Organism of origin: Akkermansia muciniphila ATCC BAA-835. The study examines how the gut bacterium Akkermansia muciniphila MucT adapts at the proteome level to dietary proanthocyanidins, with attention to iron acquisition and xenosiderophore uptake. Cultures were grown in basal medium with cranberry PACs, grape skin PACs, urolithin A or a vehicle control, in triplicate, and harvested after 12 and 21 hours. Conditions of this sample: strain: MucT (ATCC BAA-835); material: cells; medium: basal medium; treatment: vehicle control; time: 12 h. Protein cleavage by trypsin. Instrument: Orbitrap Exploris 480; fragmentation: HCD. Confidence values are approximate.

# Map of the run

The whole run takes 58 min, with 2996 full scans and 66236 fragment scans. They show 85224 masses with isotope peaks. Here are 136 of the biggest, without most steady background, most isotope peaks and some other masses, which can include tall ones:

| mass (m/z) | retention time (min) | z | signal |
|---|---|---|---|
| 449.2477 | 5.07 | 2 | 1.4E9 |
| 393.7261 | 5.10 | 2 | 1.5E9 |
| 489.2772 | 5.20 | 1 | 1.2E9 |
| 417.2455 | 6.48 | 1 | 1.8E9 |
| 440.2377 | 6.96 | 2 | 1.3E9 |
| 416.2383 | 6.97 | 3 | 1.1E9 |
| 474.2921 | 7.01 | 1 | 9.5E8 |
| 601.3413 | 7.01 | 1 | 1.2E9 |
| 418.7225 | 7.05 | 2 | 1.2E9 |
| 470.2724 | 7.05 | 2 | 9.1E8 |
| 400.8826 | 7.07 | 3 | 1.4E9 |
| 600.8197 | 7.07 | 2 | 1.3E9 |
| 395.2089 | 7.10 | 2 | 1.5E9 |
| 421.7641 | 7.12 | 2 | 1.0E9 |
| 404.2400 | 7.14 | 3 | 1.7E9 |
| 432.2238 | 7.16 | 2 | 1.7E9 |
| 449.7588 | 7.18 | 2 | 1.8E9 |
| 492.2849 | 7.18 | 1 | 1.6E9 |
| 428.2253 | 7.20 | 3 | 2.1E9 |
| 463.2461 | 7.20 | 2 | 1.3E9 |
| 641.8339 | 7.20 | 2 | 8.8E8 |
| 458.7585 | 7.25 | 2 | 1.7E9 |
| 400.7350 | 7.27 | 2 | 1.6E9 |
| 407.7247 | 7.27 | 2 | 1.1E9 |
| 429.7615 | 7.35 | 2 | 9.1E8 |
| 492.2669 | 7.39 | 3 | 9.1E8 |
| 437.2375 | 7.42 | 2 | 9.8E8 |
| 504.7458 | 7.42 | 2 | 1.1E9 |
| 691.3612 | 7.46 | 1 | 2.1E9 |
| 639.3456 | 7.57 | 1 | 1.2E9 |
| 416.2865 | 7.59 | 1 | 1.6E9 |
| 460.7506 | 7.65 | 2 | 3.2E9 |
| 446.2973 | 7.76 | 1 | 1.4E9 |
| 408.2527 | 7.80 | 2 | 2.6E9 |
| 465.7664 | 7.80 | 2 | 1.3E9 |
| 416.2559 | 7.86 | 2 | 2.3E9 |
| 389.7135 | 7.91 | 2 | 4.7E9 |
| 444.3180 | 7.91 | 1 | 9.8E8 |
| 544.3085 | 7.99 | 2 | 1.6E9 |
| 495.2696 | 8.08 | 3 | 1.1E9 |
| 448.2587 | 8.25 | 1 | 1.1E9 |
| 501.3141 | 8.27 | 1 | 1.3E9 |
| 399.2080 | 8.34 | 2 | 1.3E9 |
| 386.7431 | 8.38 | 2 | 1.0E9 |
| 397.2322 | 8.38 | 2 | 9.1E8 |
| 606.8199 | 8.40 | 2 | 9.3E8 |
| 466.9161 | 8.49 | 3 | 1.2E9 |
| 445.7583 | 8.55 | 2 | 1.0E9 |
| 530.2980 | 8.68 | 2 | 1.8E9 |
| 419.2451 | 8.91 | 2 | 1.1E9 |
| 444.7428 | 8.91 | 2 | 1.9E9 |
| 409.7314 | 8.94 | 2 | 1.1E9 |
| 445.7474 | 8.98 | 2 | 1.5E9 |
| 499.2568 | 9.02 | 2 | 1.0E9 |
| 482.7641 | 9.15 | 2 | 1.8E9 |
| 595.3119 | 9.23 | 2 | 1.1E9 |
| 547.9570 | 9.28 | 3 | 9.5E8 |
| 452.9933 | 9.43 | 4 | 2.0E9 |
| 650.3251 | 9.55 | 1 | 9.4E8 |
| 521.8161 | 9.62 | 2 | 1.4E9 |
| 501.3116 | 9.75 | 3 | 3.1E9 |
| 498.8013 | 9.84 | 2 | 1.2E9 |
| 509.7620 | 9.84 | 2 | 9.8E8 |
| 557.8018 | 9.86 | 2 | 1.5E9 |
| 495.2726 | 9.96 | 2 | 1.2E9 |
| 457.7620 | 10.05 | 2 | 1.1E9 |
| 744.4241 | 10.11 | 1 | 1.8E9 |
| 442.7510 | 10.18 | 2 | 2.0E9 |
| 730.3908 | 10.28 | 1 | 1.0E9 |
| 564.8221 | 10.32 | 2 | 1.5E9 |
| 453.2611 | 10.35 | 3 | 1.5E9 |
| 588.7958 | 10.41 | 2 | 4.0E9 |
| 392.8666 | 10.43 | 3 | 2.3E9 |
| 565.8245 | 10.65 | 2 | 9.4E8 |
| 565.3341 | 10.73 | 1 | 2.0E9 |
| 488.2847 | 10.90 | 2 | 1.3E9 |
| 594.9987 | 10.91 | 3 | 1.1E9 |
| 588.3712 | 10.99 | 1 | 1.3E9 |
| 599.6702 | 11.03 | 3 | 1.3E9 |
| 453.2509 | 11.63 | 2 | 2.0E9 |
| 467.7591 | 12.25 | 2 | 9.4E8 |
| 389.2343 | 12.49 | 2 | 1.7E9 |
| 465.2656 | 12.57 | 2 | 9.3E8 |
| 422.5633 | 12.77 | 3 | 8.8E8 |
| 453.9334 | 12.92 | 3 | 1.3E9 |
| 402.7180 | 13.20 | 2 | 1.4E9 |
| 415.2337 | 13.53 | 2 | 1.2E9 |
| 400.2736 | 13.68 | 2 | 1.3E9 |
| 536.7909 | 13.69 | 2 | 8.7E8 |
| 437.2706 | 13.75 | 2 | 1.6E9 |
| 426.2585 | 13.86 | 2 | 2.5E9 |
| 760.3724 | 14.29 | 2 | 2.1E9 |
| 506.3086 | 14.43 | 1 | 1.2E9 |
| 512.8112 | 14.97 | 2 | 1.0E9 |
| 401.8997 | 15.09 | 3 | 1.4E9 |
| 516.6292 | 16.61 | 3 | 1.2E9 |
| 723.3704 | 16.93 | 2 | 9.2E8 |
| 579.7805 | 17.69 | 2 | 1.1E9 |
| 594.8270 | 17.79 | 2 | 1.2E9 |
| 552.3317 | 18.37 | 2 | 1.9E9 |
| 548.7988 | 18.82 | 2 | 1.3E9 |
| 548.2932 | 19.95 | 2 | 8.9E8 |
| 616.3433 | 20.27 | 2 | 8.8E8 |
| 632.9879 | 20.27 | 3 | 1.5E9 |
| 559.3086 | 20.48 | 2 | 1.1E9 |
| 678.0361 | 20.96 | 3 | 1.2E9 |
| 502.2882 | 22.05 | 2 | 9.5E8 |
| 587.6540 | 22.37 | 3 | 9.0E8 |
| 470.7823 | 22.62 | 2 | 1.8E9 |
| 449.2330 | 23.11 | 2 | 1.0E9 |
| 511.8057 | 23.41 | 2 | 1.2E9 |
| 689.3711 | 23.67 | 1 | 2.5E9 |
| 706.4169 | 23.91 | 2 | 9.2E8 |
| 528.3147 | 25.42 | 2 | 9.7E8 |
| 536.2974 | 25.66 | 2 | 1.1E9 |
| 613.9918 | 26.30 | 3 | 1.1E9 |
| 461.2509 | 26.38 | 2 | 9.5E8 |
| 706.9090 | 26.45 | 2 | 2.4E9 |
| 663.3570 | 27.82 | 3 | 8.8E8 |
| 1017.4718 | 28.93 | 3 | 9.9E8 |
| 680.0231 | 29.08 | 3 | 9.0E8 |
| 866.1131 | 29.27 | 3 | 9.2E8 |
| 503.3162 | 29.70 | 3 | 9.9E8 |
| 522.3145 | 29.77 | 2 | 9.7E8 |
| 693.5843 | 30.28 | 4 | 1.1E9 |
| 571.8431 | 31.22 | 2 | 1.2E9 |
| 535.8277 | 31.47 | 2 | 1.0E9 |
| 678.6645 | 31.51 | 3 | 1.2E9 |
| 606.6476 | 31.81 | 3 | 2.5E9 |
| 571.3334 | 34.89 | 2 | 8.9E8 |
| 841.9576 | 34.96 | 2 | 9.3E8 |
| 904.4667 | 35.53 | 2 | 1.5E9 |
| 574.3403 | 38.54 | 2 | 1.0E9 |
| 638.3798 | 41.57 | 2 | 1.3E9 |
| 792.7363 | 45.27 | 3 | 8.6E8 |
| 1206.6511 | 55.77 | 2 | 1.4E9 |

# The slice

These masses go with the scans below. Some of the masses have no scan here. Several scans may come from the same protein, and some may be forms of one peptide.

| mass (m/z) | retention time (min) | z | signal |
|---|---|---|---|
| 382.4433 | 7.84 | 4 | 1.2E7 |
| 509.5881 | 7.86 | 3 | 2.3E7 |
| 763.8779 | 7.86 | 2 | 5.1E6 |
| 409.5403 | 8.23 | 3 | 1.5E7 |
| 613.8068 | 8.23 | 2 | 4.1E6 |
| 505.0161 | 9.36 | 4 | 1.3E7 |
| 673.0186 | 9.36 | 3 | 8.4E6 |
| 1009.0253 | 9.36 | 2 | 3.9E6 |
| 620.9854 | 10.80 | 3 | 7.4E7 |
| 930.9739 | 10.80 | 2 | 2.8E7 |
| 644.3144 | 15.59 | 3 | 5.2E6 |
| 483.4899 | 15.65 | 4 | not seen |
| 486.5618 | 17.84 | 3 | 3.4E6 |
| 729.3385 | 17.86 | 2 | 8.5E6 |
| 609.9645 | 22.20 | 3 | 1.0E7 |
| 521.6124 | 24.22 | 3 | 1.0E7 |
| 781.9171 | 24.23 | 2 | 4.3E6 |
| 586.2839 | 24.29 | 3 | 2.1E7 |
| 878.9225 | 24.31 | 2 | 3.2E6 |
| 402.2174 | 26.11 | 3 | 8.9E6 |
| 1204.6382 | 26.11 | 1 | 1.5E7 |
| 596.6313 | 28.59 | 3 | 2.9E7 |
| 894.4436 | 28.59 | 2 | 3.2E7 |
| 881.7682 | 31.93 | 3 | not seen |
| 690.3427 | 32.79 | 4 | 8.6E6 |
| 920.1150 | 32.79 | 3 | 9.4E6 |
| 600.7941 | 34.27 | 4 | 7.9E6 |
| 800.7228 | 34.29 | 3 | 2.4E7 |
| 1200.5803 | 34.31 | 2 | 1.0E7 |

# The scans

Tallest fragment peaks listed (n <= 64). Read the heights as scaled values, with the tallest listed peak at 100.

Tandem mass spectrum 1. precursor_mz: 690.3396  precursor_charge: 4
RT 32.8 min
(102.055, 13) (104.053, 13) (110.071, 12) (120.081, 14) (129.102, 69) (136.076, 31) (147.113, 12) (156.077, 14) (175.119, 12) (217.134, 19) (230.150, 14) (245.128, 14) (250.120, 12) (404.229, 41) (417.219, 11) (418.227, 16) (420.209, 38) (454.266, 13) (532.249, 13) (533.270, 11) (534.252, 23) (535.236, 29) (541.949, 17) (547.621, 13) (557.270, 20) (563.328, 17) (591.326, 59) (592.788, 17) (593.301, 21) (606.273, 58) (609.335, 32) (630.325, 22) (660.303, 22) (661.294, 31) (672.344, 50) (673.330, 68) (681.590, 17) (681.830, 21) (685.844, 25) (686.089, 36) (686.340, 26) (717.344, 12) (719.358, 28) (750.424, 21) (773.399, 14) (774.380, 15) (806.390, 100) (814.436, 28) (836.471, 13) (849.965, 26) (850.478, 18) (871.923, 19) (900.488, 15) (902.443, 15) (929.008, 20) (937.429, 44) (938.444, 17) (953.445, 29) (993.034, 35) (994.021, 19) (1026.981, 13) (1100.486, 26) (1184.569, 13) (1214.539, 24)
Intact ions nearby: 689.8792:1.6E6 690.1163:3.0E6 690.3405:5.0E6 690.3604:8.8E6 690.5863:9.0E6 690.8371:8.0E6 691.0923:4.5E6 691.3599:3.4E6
Explained peaks:
- y1 +K, 147.113
- y4 +GSE, 420.209
- y5 +D, 535.236
- y6 +A, 606.273
- y7 +L, 719.358
- y8 +S, 806.390
- y9 +M, 937.429
- y10 +Y, 1100.486
- y11 +N, 1214.539
- y16 2+, 871.923
- y17 2+ +Y, 953.445
- y18 2+ +F, 1026.981
- y19 3+ +P, 717.344
- b5, 609.335
- y1-H2O, 129.102
- b4-H2O, 454.266
- b5-H2O, 591.326
- b7-H2O 2+, 418.227
- b9-H2O 2+, 557.270
- b10-H2O, 1184.569
- b10-H2O 2+, 592.788
- a1, 102.055
- precursor-H2O 4+, 685.844
- precursor-NH3 4+, 686.089
- internal-PF-CO, 217.134
- internal-TK, 230.150
- internal-PF, 245.128
- imm. M, 104.053
- imm. H, 110.071
- imm. F, 120.081
- imm. Y, 136.076
- precursor-NH3 4+ isotope, 686.340
Proposed sequence: ETKIHPFYDALTKNYMSLADGSEK 0.99

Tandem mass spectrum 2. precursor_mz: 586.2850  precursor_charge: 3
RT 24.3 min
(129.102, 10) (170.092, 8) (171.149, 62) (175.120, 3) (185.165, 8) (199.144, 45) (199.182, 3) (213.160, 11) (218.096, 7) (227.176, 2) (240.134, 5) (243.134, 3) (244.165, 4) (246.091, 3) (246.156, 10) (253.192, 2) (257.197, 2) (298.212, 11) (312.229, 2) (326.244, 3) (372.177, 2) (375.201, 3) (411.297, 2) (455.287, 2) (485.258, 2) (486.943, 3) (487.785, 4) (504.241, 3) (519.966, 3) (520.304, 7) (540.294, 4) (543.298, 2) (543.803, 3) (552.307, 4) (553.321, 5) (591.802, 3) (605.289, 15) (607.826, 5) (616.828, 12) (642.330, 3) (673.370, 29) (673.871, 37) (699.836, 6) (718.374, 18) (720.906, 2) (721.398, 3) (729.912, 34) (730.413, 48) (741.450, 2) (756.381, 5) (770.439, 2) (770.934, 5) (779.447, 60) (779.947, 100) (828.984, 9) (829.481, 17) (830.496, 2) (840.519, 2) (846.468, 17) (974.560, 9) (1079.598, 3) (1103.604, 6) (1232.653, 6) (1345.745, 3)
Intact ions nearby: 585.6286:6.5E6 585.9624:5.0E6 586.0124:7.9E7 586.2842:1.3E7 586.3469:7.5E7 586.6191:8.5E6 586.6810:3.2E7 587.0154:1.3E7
Explained peaks:
- y2 +PK, 244.165
- y9, 1079.598
- y9 2+, 540.294
- y10 2+ +C, 591.802
- y11 2+ +T, 642.330
- y12 2+ +D, 699.836
- y13 2+ +L, 756.381
- b2 +NM, 246.091
- y1-H2O, 129.102
- a2, 218.096
Proposed sequence: NMLDTCPDGFKYKPK 0.90
Looks chimeric with: VVVLLEEKKLTEEAR (3+), giving y1 175.120, b2 199.144, y2 246.156, b3 298.212, y3 375.201, b4 411.297, y4 504.241, y5 605.289, y6 718.374, y7 846.468, y8 974.560, y9 1103.604, y10 1232.653

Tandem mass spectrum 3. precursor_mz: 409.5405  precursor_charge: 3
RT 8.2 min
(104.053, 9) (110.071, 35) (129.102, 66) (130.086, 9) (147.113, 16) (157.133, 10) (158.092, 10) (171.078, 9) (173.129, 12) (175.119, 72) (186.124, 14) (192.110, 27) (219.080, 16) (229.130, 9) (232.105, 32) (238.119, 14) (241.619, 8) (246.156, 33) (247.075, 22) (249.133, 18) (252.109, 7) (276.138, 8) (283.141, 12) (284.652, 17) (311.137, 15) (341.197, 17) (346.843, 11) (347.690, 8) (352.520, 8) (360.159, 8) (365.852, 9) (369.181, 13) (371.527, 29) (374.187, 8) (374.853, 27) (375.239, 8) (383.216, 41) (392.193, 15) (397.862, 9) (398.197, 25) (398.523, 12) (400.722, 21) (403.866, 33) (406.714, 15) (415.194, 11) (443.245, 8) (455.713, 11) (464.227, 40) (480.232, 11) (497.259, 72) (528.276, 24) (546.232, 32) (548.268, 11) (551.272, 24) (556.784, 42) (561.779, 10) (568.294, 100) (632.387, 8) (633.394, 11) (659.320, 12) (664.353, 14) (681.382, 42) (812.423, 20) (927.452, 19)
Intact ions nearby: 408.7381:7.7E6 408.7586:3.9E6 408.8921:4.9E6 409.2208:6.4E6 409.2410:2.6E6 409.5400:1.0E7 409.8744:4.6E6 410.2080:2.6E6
Explained peaks:
- y1 +R, 175.119
- y2 +A, 246.156
- y3 +H, 383.216
- y3 2+, 192.110
- y4 +N, 497.259
- y4 2+, 249.133
- y5 +A, 568.294
- y5 2+, 284.652
- y6 +L, 681.382
- y6 2+, 341.197
- y7 +M, 812.423
- y7 2+, 406.714
- y8 +D, 927.452
- y8 2+, 464.227
- y9 2+ +K, 528.276
- y9 3+, 352.520
- y10 2+ +G, 556.784
- y10 3+, 371.527
- b4, 415.194
- b5 +M, 546.232
- b6 +L, 659.320
- y1-NH3, 158.092
- y2-NH3, 229.130
- y4-NH3, 480.232
- y5-NH3, 551.272
- y5-NH3 2+, 276.138
- y6-NH3, 664.353
- y7-NH3 2+, 398.197
- y8-NH3 2+, 455.713
- y10-NH3 2+, 548.268
- b3-NH3, 283.141
- precursor-NH3 3+, 403.866
- internal-GK, 186.124
- internal-DM-CO, 219.080
- internal-DM, 247.075
- internal-NH, 252.109
- internal-DML, 360.159
- imm. M, 104.053
- imm. H, 110.071
Proposed sequence: NGKDMLANHAR 0.99

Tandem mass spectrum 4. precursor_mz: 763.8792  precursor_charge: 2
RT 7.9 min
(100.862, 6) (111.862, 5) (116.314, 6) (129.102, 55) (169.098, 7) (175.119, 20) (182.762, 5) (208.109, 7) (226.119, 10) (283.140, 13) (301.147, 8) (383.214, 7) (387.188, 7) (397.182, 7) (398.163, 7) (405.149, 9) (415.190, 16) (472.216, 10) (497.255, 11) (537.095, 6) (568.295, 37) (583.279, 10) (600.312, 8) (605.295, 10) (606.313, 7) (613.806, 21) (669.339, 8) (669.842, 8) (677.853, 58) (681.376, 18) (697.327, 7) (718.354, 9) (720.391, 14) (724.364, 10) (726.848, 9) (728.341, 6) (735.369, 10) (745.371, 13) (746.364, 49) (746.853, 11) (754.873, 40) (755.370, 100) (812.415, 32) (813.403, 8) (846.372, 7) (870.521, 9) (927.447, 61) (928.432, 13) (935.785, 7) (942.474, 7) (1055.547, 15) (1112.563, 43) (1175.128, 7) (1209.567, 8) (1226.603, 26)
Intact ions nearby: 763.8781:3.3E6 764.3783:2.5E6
Against scan 3, the neutral mass is about 300.14 Da heavier. Shared peaks include scan 3's y1, y3, y4, y5, y6, y7 and y8. Moved by the same mass: that scan's b5 to 846.372 (b8 here).
Explained peaks:
- y1 +R, 175.119
- y3 +HA, 383.214
- y4 +N, 497.255
- y5 +A, 568.295
- y6 +L, 681.376
- y7 +M, 812.415
- y8 +D, 927.447
- y9 +K, 1055.547
- y10 +G, 1112.563
- y11 +N, 1226.603
- y11 2+, 613.806
- y12 2+ +K, 677.853
- y13 2+ +D, 735.369
- b3 +GDK, 301.147
- b4 +N, 415.190
- b5 +G, 472.216
- b6 +K, 600.312
- b8 +DM, 846.372
- y11-NH3, 1209.567
- y11-NH3 2+, 605.295
- y12-NH3 2+, 669.339
- y13-NH3 2+, 726.848
- b3-H2O, 283.140
- b4-H2O, 397.182
- b4-NH3, 398.163
- b6-NH3, 583.279
- b7-H2O, 697.327
- precursor-H2O 2+, 754.873
- precursor-NH3 2+, 755.370
- y12-NH3 2+ isotope, 669.842
Proposed sequence: GDKNGKDMLANHAR 0.99

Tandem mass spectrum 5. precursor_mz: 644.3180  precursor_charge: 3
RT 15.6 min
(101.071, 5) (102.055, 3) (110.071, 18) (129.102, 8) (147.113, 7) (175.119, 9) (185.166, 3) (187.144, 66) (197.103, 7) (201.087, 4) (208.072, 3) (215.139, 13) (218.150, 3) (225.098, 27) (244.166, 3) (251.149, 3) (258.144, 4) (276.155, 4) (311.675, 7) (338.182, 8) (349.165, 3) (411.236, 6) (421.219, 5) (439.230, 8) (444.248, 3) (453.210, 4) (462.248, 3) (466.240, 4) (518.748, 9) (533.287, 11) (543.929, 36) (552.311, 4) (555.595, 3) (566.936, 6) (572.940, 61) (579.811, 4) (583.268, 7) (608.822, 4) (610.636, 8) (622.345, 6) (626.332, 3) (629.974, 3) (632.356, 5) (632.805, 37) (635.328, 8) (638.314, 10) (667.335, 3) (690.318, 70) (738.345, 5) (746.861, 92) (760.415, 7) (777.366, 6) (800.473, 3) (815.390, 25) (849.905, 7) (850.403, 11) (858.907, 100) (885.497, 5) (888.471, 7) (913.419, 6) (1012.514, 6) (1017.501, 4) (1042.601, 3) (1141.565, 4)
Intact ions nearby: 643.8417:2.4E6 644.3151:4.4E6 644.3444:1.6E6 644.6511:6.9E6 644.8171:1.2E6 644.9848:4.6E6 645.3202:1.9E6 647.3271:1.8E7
Explained peaks:
- y1 +R, 175.119
- y4 +YGA, 466.240
- y5 +R, 622.345
- y5 2+, 311.675
- y9 2+, 518.748
- y10 2+ +E, 583.268
- y11 2+ +V, 632.805
- y12 2+ +D, 690.318
- y13 2+ +L, 746.861
- y14 2+ +H, 815.390
- y14 3+, 543.929
- y15 2+ +S, 858.907
- y15 3+, 572.940
- y16 3+ +I, 610.636
- b2 +TI, 215.139
- b4 +SH, 439.230
- b5 +L, 552.311
- b6 +D, 667.335
- y7-NH3, 777.366
- y8-NH3 2+, 453.210
- y13-NH3 2+, 738.345
- y15-H2O 2+, 849.905
- b4-H2O, 421.219
- a2, 187.144
- a4, 411.236
- precursor-H2O 3+, 638.314
- internal-SH-CO, 197.103
- internal-SH, 225.098
- internal-HL, 251.149
- internal-ISH, 338.182
- imm. Q, 101.071
- imm. E, 102.055
- imm. H, 110.071
- y15-H2O 2+ isotope, 850.403
Proposed sequence: TISHLDVENQGDRYGAR 0.99

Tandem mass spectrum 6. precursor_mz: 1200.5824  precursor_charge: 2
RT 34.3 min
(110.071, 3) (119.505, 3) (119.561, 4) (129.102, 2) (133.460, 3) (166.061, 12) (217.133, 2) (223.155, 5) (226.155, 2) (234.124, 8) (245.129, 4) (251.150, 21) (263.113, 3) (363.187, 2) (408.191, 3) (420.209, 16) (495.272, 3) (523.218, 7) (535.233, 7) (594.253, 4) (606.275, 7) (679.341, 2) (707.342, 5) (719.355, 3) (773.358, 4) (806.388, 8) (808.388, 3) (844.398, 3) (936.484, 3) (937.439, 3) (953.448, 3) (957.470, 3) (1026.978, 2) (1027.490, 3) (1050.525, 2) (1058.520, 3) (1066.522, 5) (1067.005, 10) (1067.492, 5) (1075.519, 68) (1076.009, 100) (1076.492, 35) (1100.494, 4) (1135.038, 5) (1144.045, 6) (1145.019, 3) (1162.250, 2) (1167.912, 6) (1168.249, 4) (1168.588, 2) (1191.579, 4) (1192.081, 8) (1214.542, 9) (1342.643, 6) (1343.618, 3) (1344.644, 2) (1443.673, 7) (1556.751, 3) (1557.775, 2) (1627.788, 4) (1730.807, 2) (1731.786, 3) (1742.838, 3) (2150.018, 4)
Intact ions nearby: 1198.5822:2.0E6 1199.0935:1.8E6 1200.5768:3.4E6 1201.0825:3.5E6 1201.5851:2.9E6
Relative to scan 1, this peptide measures about 358.18 Da lighter. Recurring here: scan 1's y6, y7, y8, y9, y10, y11, y17 2+ and y18 2+. Shifted by that mass: that scan's b5 to 251.150 (b2 here).
Explained peaks:
- y3 +SEK, 363.187
- y4 +G, 420.209
- y5 +D, 535.233
- y6 +A, 606.275
- y7 +L, 719.355
- y8 +S, 806.388
- y9 +M, 937.439
- y10 +Y, 1100.494
- y11 +N, 1214.542
- y12 +K, 1342.643
- y13 +T, 1443.673
- y14 +L, 1556.751
- y15 +A, 1627.788
- y16 +D, 1742.838
- y17 2+ +Y, 953.448
- y18 2+ +F, 1026.978
- y19 +P, 2150.018
- y19 2+, 1075.519
- y20 2+ +H, 1144.045
- b2 +IH, 251.150
- b4 +PF, 495.272
- b6 +YD, 773.358
- b7 +A, 844.398
- b8 +L, 957.470
- b9 +T, 1058.520
- y1-H2O, 129.102
- y19-H2O 2+, 1066.522
- y19-NH3 2+, 1067.005
- y20-H2O 2+, 1135.038
- a2, 223.155
- precursor-H2O 2+, 1191.579
- precursor-NH3 2+, 1192.081
- internal-PF-CO, 217.133
- internal-PF, 245.129
- internal-PFY, 408.191
- internal-PFYD, 523.218
- internal-PFYDA, 594.253
- internal-PFYDAL, 707.342
- imm. H, 110.071
Proposed sequence: IHPFYDALTKNYMSLADGSEK 0.99

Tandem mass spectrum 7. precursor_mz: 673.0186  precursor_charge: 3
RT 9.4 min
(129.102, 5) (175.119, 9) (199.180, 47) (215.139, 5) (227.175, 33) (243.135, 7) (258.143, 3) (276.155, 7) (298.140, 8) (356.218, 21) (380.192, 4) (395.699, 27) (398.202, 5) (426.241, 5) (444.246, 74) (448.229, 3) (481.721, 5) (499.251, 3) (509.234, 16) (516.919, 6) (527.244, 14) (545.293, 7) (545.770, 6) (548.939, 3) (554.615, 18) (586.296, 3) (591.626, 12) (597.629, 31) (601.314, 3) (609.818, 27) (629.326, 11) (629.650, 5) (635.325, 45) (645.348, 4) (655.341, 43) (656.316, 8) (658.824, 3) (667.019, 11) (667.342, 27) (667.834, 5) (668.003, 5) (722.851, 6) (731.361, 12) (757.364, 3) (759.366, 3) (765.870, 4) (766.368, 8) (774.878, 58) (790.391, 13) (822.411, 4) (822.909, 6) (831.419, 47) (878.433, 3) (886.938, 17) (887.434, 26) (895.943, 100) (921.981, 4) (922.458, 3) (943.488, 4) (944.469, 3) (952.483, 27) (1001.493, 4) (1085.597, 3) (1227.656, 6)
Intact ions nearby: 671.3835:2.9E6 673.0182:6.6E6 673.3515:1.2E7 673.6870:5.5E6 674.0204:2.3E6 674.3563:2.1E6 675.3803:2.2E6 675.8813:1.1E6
Explained peaks:
- y1 +R, 175.119
- y8, 790.391
- y8 2+, 395.699
- y10 2+ +GD, 481.721
- y11 2+ +K, 545.770
- y12 2+ +K, 609.818
- y14 2+ +QD, 731.361
- y15 2+ +S, 774.878
- y16 2+ +L, 831.419
- y16 3+, 554.615
- y17 2+ +E, 895.943
- y17 3+, 597.629
- y18 2+ +L, 952.483
- y18 3+, 635.325
- b2 +IL, 227.175
- b3 +E, 356.218
- b11, 1227.656
- y6-H2O, 601.314
- y13-NH3 2+, 658.824
- y14-NH3 2+, 722.851
- y15-H2O 2+, 765.870
- y15-NH3 2+, 766.368
- y16-H2O 2+, 822.411
- y16-NH3 2+, 822.909
- y17-H2O 2+, 886.938
- y17-NH3 2+, 887.434
- a2, 199.180
- precursor-H2O 3+, 667.019
- internal-LE-CO, 215.139
- internal-LE, 243.135
Proposed sequence: ILELSQDKKGDGNGSSGRR 0.99

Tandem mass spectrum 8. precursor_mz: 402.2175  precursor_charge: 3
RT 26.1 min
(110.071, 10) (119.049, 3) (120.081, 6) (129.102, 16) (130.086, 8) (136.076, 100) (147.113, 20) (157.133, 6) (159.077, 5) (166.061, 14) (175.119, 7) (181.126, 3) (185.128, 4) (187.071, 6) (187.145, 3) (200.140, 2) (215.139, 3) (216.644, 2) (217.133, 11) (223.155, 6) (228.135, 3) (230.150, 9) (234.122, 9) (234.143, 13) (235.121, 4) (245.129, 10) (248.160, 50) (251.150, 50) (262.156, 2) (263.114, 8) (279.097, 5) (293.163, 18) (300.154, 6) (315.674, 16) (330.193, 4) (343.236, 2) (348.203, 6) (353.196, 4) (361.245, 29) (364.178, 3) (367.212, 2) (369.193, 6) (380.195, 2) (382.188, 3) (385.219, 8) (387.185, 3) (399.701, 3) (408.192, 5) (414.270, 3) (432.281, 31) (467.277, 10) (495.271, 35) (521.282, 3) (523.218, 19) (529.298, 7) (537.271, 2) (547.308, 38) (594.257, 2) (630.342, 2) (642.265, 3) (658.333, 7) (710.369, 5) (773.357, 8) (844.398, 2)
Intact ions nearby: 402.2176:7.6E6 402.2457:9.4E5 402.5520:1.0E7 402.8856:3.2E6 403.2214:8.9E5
Against scan 6, the neutral mass is about 1195.52 Da lighter. Recurring here: that scan's b2, b4, b6 and b7. Shifted by that mass: scan 6's y13 to 248.160 (y2 here), y16 to 547.308 (y5 here).
Explained peaks:
- y1 +K, 147.113
- y2 +T, 248.160
- y3 +L, 361.245
- y3 2+, 181.126
- y4 +A, 432.281
- y4 2+, 216.644
- y5 +D, 547.308
- y6 +Y, 710.369
- b2 +IH, 251.150
- b3 +P, 348.203
- b4 +F, 495.271
- b5 +Y, 658.333
- b6 +D, 773.357
- b6 2+, 387.185
- b7 +A, 844.398
- y1-H2O, 129.102
- y1-NH3, 130.086
- y2-H2O, 230.150
- y3-H2O, 343.236
- y4-H2O, 414.270
- y5-H2O, 529.298
- y9-H2O 2+, 537.271
- b3-H2O, 330.193
- a2, 223.155
- a4, 467.277
- a5, 630.342
- internal-AL-CO, 157.133
- internal-DA-CO, 159.077
- internal-AL, 185.128
- internal-DA, 187.071
- internal-LT-CO, 187.145
- internal-LT, 215.139
- internal-PF-CO, 217.133
- internal-PF, 245.129
- internal-YD, 279.097
- internal-DAL, 300.154
- internal-HPF, 382.188
- internal-PFY, 408.192
- internal-PFYD, 523.218
- internal-PFYDA, 594.257
- imm. H, 110.071
- imm. F, 120.081
- imm. Y, 136.076
Proposed sequence: IHPFYDALTK 0.99

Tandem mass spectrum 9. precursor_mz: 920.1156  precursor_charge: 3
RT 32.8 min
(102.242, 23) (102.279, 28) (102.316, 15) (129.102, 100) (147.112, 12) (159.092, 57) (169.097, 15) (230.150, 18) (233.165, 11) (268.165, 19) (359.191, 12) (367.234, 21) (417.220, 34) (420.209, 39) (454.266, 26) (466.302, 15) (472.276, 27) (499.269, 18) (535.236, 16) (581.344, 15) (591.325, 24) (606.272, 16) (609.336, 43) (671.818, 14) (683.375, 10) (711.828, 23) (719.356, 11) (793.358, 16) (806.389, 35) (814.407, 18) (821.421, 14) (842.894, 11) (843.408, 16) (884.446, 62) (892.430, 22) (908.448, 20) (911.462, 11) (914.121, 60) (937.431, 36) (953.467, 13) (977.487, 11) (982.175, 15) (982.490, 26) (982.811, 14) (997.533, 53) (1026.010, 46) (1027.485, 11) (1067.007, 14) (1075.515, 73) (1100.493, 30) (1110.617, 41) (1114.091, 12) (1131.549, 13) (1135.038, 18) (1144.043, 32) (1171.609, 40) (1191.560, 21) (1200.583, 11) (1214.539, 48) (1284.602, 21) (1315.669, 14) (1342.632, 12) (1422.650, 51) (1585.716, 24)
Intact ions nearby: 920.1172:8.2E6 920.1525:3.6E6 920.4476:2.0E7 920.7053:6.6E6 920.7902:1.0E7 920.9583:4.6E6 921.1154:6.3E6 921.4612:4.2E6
The same neutral mass as scan 1, in a different charge state and at about the same time. The peaks in common include scan 1's y4, y5, y6, y7, y8, y9, y10 and y11.
Explained peaks:
- y1 +K, 147.112
- y4 +GSE, 420.209
- y5 +D, 535.236
- y6 +A, 606.272
- y7 +L, 719.356
- y8 +S, 806.389
- y9 +M, 937.431
- y10 +Y, 1100.493
- y11 +N, 1214.539
- y12 +K, 1342.632
- y12 2+, 671.818
- y15 2+ +ALT, 814.407
- y19 2+, 1075.515
- y20 2+ +H, 1144.043
- y21 2+ +I, 1200.583
- b3 +ETK, 359.191
- b4 +I, 472.276
- b5 +H, 609.336
- b9, 1131.549
- b11 +AL, 1315.669
- b15 2+, 911.462
- y1-H2O, 129.102
- y19-NH3 2+, 1067.007
- y20-H2O 2+, 1135.038
- b4-H2O, 454.266
- b5-H2O, 591.325
- b14-NH3 2+, 821.421
- a5, 581.344
- precursor-H2O 3+, 914.121
- internal-TK, 230.150
Proposed sequence: ETKIHPFYDALTKNYMSLADGSEK 0.99

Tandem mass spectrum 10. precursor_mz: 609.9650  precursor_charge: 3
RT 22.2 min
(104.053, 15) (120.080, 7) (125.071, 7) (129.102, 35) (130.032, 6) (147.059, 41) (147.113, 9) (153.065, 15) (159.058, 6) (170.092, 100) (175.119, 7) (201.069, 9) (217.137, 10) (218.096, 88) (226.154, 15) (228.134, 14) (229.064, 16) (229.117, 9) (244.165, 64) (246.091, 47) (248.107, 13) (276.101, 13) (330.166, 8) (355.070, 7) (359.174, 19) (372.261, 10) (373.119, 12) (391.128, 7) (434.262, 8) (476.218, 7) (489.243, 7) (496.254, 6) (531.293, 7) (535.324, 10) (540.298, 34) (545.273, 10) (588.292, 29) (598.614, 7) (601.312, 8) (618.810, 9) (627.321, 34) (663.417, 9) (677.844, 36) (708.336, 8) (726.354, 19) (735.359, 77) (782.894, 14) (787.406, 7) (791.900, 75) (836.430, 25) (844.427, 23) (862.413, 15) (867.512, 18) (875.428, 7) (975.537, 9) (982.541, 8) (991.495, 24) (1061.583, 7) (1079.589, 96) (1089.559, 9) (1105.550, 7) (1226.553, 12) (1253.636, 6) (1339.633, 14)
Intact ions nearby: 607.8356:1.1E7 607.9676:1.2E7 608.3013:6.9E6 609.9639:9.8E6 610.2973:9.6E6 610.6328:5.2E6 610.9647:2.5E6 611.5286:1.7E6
Compared with scan 2, the neutral mass is about 71.04 Da heavier. The peaks in common include scan 2's b2, y2, y9 and y9 2+. Moved by the same mass, divided by the ion's charge: scan 2's y10 2+ to 627.321, y11 2+ to 677.844, y12 2+ to 735.359, y13 2+ to 791.900.
Explained peaks:
- y1 +K, 147.113
- y2 +P, 244.165
- y3 +K, 372.261
- y4 +Y, 535.324
- y5 +K, 663.417
- y7 +GF, 867.512
- y7 2+, 434.262
- y8 +D, 982.541
- y9 +P, 1079.589
- y9 2+, 540.298
- y10 +C[Propionamide], 1253.636
- y10 2+, 627.321
- y11 2+ +T, 677.844
- y12 2+ +D, 735.359
- y13 2+ +L, 791.900
- b2 +NM, 246.091
- b3 +L, 359.174
- y1-H2O, 129.102
- y2-H2O, 226.154
- y9-H2O, 1061.583
- y9-H2O 2+, 531.293
- y10-NH3 2+, 618.810
- y12-H2O 2+, 726.354
- y13-H2O 2+, 782.894
- b2-NH3, 229.064
- a2, 218.096
- internal-LD, 229.117
- internal-TC[Propionamide]-CO, 248.107
- internal-TC[Propionamide], 276.101
- internal-LDT, 330.166
- internal-DTC[Propionamide]-H2O, 373.119
- internal-DTC[Propionamide], 391.128
- internal-GFKY, 496.254
- internal-PDGFK, 545.273
- internal-PDGFKY, 708.336
- imm. M, 104.053
- imm. F, 120.080
Proposed sequence: NMLDTC[Propionamide]PDGFKYKPK 0.90

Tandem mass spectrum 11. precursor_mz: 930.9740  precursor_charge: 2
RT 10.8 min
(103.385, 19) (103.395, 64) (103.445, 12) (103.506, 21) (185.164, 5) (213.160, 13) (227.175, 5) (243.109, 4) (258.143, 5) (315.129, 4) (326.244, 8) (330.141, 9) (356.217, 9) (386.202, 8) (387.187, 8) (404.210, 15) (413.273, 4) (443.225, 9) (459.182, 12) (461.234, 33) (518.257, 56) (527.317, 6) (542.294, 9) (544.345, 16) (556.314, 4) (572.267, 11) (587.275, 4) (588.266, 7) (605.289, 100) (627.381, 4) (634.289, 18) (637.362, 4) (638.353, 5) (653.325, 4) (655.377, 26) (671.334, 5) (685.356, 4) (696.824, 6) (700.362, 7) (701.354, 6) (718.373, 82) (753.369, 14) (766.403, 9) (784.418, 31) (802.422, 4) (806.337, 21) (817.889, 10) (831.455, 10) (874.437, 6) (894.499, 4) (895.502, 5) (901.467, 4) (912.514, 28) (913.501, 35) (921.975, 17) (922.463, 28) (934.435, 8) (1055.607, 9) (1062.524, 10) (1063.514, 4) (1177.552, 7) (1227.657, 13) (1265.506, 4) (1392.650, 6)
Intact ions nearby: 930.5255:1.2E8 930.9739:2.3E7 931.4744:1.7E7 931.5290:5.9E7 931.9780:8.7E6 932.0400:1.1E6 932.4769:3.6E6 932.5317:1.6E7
Against scan 7, the neutral mass is about 156.10 Da lighter. The peaks in common include scan 7's b2, b3 and b11. Moved by the same mass, divided by the ion's charge: that scan's y8 to 634.289 (y7 here), y15 2+ to 696.824 (y14 2+ here), y16 2+ to 753.369 (y15 2+ here), y17 2+ to 817.889 (y16 2+ here), y18 2+ to 874.437 (y17 2+ here).
Explained peaks:
- y7, 634.289
- y9 +GD, 806.337
- y10 +K, 934.435
- y11 +K, 1062.524
- y12 +D, 1177.552
- y14 +SQ, 1392.650
- y14 2+, 696.824
- y15 2+ +L, 753.369
- y16 2+ +E, 817.889
- y17 2+ +L, 874.437
- b2 +IL, 227.175
- b3 +E, 356.217
- b9, 1055.607
- b11 +GD, 1227.657
- precursor-H2O 2+, 921.975
- precursor-NH3 2+, 922.463
Proposed sequence: ILELSQDKKGDGNGSSGR 0.99

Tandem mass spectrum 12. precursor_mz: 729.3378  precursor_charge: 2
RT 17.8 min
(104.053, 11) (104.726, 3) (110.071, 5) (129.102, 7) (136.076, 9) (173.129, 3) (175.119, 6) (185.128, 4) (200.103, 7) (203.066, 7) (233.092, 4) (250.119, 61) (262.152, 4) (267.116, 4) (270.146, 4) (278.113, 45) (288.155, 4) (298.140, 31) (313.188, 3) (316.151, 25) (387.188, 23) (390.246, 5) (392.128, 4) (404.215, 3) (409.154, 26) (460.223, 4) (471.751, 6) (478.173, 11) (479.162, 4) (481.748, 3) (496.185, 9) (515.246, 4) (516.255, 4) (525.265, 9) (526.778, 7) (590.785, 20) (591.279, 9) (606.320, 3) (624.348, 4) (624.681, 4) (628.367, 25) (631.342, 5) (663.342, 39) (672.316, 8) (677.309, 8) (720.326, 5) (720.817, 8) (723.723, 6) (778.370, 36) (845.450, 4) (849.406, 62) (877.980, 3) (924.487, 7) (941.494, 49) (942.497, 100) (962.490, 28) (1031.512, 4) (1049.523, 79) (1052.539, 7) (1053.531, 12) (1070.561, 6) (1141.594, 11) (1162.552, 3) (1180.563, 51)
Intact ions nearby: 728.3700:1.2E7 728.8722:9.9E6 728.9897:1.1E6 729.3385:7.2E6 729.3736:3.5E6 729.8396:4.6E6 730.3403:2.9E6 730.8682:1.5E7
Explained peaks:
- y1 +R, 175.119
- y2 +S, 262.152
- y3 +K, 390.246
- y5 +SE, 606.320
- y6 +G, 663.342
- y7 +D, 778.370
- y8 +A, 849.406
- y9 +L, 962.490
- y9 2+, 481.748
- y10 +S, 1049.523
- y10 2+, 525.265
- y11 +M, 1180.563
- y11 2+, 590.785
- y12 2+ +Y, 672.316
- b2 +NY, 278.113
- b3 +M, 409.154
- b4 +S, 496.185
- y10-H2O, 1031.512
- y10-H2O 2+, 516.255
- y11-H2O, 1162.552
- b3-NH3, 392.128
- b4-H2O, 478.173
- b4-NH3, 479.162
- a2, 250.119
- precursor-H2O 2+, 720.326
- internal-LA, 185.128
- imm. M, 104.053
- imm. Y, 136.076
Proposed sequence: NYMSLADGSEKSR 0.99
Looks chimeric with: DSIAQPDTPPSSIK (2+), giving b2 203.066, b3 316.151, b4 387.188, b5 515.246, y6 628.367, y9 941.494

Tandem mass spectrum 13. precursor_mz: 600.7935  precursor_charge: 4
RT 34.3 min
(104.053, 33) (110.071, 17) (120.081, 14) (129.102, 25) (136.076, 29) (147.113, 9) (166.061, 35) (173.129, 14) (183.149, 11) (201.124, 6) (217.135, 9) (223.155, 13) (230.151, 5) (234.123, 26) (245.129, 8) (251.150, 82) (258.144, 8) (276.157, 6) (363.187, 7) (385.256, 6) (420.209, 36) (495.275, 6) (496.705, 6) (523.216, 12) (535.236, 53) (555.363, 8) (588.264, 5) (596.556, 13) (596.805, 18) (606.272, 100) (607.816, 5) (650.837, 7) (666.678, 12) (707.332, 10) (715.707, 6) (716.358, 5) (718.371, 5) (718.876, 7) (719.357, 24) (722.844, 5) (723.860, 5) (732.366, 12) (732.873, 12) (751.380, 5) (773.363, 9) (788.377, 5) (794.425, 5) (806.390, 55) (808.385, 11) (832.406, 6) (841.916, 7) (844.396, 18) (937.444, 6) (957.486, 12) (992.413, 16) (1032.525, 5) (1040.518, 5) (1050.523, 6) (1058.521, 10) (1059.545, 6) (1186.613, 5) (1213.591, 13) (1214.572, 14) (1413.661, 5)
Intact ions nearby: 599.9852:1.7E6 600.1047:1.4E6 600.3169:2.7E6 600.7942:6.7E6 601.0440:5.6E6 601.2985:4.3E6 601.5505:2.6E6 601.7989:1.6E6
The same neutral mass as scan 6, in a different charge state and at about the same time. The peaks in common include scan 6's b8, b9, y3, y4, y5, y6, y7 and y8.
Explained peaks:
- y1 +K, 147.113
- y2 +E, 276.157
- y3 +S, 363.187
- y4 +G, 420.209
- y5 +D, 535.236
- y6 +A, 606.272
- y7 +L, 719.357
- y8 +S, 806.390
- b2 +IH, 251.150
- b4 +PF, 495.275
- b6 +YD, 773.363
- b7 +A, 844.396
- b8 +L, 957.486
- b9 +T, 1058.521
- b10 +K, 1186.613
- b11 2+ +N, 650.837
- b12 2+ +Y, 732.366
- y1-H2O, 129.102
- y2-H2O, 258.144
- y6-H2O, 588.264
- y8-H2O, 788.377
- b9-H2O, 1040.518
- b12-NH3 2+, 723.860
- b14-H2O 2+, 832.406
- a2, 223.155
- internal-SL-CO, 173.129
- internal-SL, 201.124
- internal-PF-CO, 217.135
- internal-TK, 230.151
- internal-PF, 245.129
- internal-PFYD, 523.216
- imm. M, 104.053
- imm. H, 110.071
- imm. F, 120.081
- imm. Y, 136.076
- b12 2+ isotope, 732.873
Proposed sequence: IHPFYDALTKNYMSLADGSEK 0.99

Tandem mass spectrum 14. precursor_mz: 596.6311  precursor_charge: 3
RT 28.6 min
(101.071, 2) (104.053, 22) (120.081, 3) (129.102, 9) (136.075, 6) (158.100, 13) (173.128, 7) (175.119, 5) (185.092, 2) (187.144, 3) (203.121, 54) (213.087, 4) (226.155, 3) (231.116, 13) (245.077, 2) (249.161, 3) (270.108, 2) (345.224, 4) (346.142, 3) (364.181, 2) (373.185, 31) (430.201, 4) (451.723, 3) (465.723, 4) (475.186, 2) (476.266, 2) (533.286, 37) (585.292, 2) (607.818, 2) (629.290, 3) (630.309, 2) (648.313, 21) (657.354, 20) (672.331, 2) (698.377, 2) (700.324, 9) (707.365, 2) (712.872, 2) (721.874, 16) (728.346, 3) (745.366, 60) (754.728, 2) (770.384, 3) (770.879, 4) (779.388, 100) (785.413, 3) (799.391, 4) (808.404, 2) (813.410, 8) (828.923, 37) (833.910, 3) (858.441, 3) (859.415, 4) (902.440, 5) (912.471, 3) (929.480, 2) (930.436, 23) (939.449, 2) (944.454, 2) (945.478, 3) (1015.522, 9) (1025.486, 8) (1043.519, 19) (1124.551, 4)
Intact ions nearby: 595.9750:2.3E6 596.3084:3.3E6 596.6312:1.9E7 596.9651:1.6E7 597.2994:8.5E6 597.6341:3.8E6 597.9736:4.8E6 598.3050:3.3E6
Explained peaks:
- y1 +R, 175.119
- y3 +GI, 345.224
- y4 +M, 476.266
- y5 +G, 533.286
- y6 +D, 648.313
- y7 +P, 745.366
- y7 2+, 373.185
- y9 +AL, 929.480
- y11 2+ +RE, 607.818
- y12 2+ +V, 657.354
- y13 2+ +E, 721.874
- y14 2+ +D, 779.388
- y15 2+ +V, 828.923
- b2 +MV, 231.116
- b3 +D, 346.142
- b4 +E, 475.186
- b7 2+ +VRE, 430.201
- b8 +A, 930.436
- b8 2+, 465.723
- b9 +L, 1043.519
- y6-H2O, 630.309
- y7-NH3, 728.346
- y7-H2O 2+, 364.181
- y13-H2O 2+, 712.872
- y14-H2O 2+, 770.384
- y14-NH3 2+, 770.879
- a2, 203.121
- a8, 902.440
- a9, 1015.522
- internal-PD-CO, 185.092
- internal-PD, 213.087
- internal-DE, 245.077
- internal-PDG, 270.108
- imm. M, 104.053
Proposed sequence: MVDEVREALPDGMGIR 0.99

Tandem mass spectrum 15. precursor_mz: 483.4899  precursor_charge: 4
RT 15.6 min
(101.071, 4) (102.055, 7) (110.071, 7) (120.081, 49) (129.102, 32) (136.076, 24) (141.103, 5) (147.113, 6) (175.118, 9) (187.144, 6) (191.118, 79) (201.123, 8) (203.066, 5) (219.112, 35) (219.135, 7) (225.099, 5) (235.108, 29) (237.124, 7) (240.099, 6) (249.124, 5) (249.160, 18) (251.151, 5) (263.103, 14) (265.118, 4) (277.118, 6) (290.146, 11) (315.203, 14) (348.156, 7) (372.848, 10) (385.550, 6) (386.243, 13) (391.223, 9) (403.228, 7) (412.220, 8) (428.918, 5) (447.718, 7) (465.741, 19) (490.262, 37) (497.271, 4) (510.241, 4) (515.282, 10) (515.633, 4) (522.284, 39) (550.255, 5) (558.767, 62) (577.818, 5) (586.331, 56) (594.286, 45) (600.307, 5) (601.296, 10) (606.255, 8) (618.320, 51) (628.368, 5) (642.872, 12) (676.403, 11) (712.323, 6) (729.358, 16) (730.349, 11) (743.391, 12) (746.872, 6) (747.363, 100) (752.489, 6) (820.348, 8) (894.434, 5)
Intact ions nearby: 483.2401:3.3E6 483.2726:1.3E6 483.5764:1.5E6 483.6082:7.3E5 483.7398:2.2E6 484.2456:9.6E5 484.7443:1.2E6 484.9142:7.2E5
Explained peaks:
- y1 +R, 175.118
- y13 2+, 746.872
- y9-NH3 2+, 510.241
- a2, 187.144
- imm. Q, 101.071
- imm. E, 102.055
- imm. H, 110.071
- imm. Y, 136.076
Proposed sequence: TISHLDVENQGDRYGAR 0.55
Looks chimeric with: SDCKTAVDLEAPAK (3+), giving y1 147.113, b2 203.066, y3 315.203, y4 386.243, y5 515.282, b6 606.255, y6 628.368, y7 743.391, b8 820.348

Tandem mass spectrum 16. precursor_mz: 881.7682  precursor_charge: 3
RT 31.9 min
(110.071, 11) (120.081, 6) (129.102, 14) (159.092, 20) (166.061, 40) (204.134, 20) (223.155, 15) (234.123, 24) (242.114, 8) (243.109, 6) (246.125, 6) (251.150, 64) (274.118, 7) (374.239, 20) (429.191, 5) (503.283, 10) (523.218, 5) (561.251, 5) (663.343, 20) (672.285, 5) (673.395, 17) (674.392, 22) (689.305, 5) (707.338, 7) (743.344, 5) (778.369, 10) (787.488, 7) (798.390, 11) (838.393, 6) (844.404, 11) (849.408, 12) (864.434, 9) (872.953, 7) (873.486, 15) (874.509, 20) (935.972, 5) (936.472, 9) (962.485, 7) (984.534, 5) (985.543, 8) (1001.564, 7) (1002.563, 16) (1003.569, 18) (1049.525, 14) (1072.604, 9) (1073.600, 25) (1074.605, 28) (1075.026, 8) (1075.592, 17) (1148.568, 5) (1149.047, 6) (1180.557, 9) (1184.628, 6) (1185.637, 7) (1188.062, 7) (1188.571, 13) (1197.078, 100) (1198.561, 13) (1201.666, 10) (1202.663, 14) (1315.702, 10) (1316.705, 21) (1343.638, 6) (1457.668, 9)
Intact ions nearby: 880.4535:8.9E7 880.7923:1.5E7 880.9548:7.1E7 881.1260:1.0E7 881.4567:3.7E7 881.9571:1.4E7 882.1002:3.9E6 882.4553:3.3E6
Relative to scan 6, the neutral mass is about 243.13 Da heavier. Shared peaks include scan 6's b2 and b7. Shifted by that mass: scan 6's y4 to 663.343 (y6 here), y5 to 778.369 (y7 here), y6 to 849.408 (y8 here), y7 to 962.485 (y9 here), y8 to 1049.525 (y10 here).
Explained peaks:
- y6, 663.343
- y7 +D, 778.369
- y8 +A, 849.408
- y9 +L, 962.485
- y10 +S, 1049.525
- y11 +M, 1180.557
- y12 +Y, 1343.638
- y13 +N, 1457.668
- y17 2+, 935.972
- y19 2+ +YD, 1075.026
- y20 2+ +F, 1148.568
- y21 2+ +P, 1197.078
- y21 3+, 798.390
- b2 +IH, 251.150
- b7, 844.404
- y21-H2O 2+, 1188.062
- y21-NH3 2+, 1188.571
- a2, 223.155
- internal-PFYD, 523.218
- internal-PFYDAL, 707.338
- imm. H, 110.071
- imm. F, 120.081
- y17 2+ isotope, 936.472
Proposed sequence: IHPFYDALTKNYMSLADGSEKSR 0.99
Looks chimeric with: ATSWNQAQSLGLEGLGK (2+), giving y2 204.134, y4 374.239, y5 503.283, y10 1001.564, y11 1072.604

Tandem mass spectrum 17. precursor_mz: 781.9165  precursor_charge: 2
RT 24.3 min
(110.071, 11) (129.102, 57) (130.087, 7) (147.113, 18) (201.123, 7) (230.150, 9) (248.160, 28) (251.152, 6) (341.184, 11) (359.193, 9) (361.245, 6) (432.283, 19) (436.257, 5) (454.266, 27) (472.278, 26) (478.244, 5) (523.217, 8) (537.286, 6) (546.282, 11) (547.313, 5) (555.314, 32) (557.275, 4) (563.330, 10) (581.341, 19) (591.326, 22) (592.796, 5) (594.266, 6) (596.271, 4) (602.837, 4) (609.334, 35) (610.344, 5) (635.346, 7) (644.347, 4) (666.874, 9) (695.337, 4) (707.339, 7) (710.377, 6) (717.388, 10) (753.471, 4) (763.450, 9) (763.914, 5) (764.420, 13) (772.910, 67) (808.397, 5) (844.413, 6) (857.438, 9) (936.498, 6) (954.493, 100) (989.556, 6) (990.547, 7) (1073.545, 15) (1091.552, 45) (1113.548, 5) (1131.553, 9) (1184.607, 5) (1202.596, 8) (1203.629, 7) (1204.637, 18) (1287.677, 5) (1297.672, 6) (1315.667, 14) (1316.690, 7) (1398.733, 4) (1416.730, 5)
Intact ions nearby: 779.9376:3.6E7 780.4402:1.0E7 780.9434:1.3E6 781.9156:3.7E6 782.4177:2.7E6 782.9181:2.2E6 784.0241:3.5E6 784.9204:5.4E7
Against scan 8, this peptide measures about 358.19 Da heavier. Shared peaks include that scan's y1, y2, y3, y4, y5 and y6. Shifted by that mass: scan 8's b2 to 609.334 (b5 here), b6 to 1131.553 (b9 here), b7 to 1202.596 (b10 here).
Explained peaks:
- y1 +K, 147.113
- y2 +T, 248.160
- y3 +L, 361.245
- y4 +A, 432.283
- y5 +D, 547.313
- y6 +Y, 710.377
- y7 +F, 857.438
- y8 +P, 954.493
- y9 +H, 1091.552
- y9 2+, 546.282
- y10 +I, 1204.637
- y11 2+ +K, 666.874
- y12 2+ +T, 717.388
- b3 +ETK, 359.193
- b4 +I, 472.278
- b5 +H, 609.334
- b9, 1131.553
- b10 +A, 1202.596
- b11 +L, 1315.667
- b12 +T, 1416.730
- y1-H2O, 129.102
- y1-NH3, 130.087
- y2-H2O, 230.150
- y8-H2O, 936.498
- y9-H2O, 1073.545
- b3-H2O, 341.184
- b4-H2O, 454.266
- b5-H2O, 591.326
- b9-H2O, 1113.548
- b9-H2O 2+, 557.275
- b10-H2O 2+, 592.796
- b11-H2O, 1297.672
- b12-H2O, 1398.733
- a5, 581.341
- a11, 1287.677
- precursor-H2O 2+, 772.910
- internal-IH, 251.152
- internal-PFYD, 523.217
- internal-PFYDAL, 707.339
- imm. H, 110.071
Proposed sequence: ETKIHPFYDALTK 0.99

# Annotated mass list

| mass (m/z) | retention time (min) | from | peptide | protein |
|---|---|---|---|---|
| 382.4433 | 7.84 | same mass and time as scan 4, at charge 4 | GDKNGKDMLANHAR | Uncharacterized protein (B2UPP3) |
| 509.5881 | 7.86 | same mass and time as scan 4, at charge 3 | GDKNGKDMLANHAR | Uncharacterized protein (B2UPP3) |
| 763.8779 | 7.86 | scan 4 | GDKNGKDMLANHAR | Uncharacterized protein (B2UPP3) |
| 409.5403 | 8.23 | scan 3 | NGKDMLANHAR | Uncharacterized protein (B2UPP3) |
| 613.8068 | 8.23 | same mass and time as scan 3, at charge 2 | NGKDMLANHAR | Uncharacterized protein (B2UPP3) |
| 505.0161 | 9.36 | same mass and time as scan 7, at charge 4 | ILELSQDKKGDGNGSSGRR | Uncharacterized protein (B2UPP3) |
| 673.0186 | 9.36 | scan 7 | ILELSQDKKGDGNGSSGRR | Uncharacterized protein (B2UPP3) |
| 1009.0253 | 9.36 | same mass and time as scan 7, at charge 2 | ILELSQDKKGDGNGSSGRR | Uncharacterized protein (B2UPP3) |
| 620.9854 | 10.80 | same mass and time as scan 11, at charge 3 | ILELSQDKKGDGNGSSGR | Uncharacterized protein (B2UPP3) |
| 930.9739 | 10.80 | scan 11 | ILELSQDKKGDGNGSSGR | Uncharacterized protein (B2UPP3) |
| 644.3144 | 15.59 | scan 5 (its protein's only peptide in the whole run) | TISHLDVENQGDRYGAR | PA14 domain protein (B2UNQ7) (rests on one peptide) |
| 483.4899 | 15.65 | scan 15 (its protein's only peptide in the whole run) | TISHLDVENQGDRYGAR (uncertain) | PA14 domain protein (B2UNQ7), if the peptide is right (rests on one peptide) |
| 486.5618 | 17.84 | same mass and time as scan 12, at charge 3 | NYMSLADGSEKSR | Uncharacterized protein (B2UPP3) |
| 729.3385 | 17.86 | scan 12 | NYMSLADGSEKSR | Uncharacterized protein (B2UPP3) |
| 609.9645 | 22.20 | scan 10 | NMLDTC[Propionamide]PDGFKYKPK | Uncharacterized protein (B2UPP3) |
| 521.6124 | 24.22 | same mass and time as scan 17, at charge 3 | ETKIHPFYDALTK | Uncharacterized protein (B2UPP3) |
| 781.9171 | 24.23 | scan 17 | ETKIHPFYDALTK | Uncharacterized protein (B2UPP3) |
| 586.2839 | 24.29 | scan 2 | NMLDTCPDGFKYKPK | Uncharacterized protein (B2UPP3) |
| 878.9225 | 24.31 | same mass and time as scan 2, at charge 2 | NMLDTCPDGFKYKPK | Uncharacterized protein (B2UPP3) |
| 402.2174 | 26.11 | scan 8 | IHPFYDALTK | Uncharacterized protein (B2UPP3) |
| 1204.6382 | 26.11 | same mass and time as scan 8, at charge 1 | IHPFYDALTK | Uncharacterized protein (B2UPP3) |
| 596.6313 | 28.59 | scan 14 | MVDEVREALPDGMGIR | Uncharacterized protein (B2UPP3) |
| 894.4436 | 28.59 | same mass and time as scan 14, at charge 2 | MVDEVREALPDGMGIR | Uncharacterized protein (B2UPP3) |
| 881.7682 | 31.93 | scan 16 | IHPFYDALTKNYMSLADGSEKSR | Uncharacterized protein (B2UPP3) |
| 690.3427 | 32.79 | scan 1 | ETKIHPFYDALTKNYMSLADGSEK | Uncharacterized protein (B2UPP3) |
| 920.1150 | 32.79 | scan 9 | ETKIHPFYDALTKNYMSLADGSEK | Uncharacterized protein (B2UPP3) |
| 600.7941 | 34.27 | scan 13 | IHPFYDALTKNYMSLADGSEK | Uncharacterized protein (B2UPP3) |
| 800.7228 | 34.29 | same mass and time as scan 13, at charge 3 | IHPFYDALTKNYMSLADGSEK | Uncharacterized protein (B2UPP3) |
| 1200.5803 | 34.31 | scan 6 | IHPFYDALTKNYMSLADGSEK | Uncharacterized protein (B2UPP3) |

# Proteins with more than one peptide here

- Scans 1, 2, 3, 4, 6, 7, 8, 9, 10, 11, 12, 13, 14, 16 and 17: 12 peptides of Uncharacterized protein (Amuc_2112, B2UPP3). These scans cover residues 733-748, 763-776, 893-907, 911-936 and 948-966 of its 969 residues.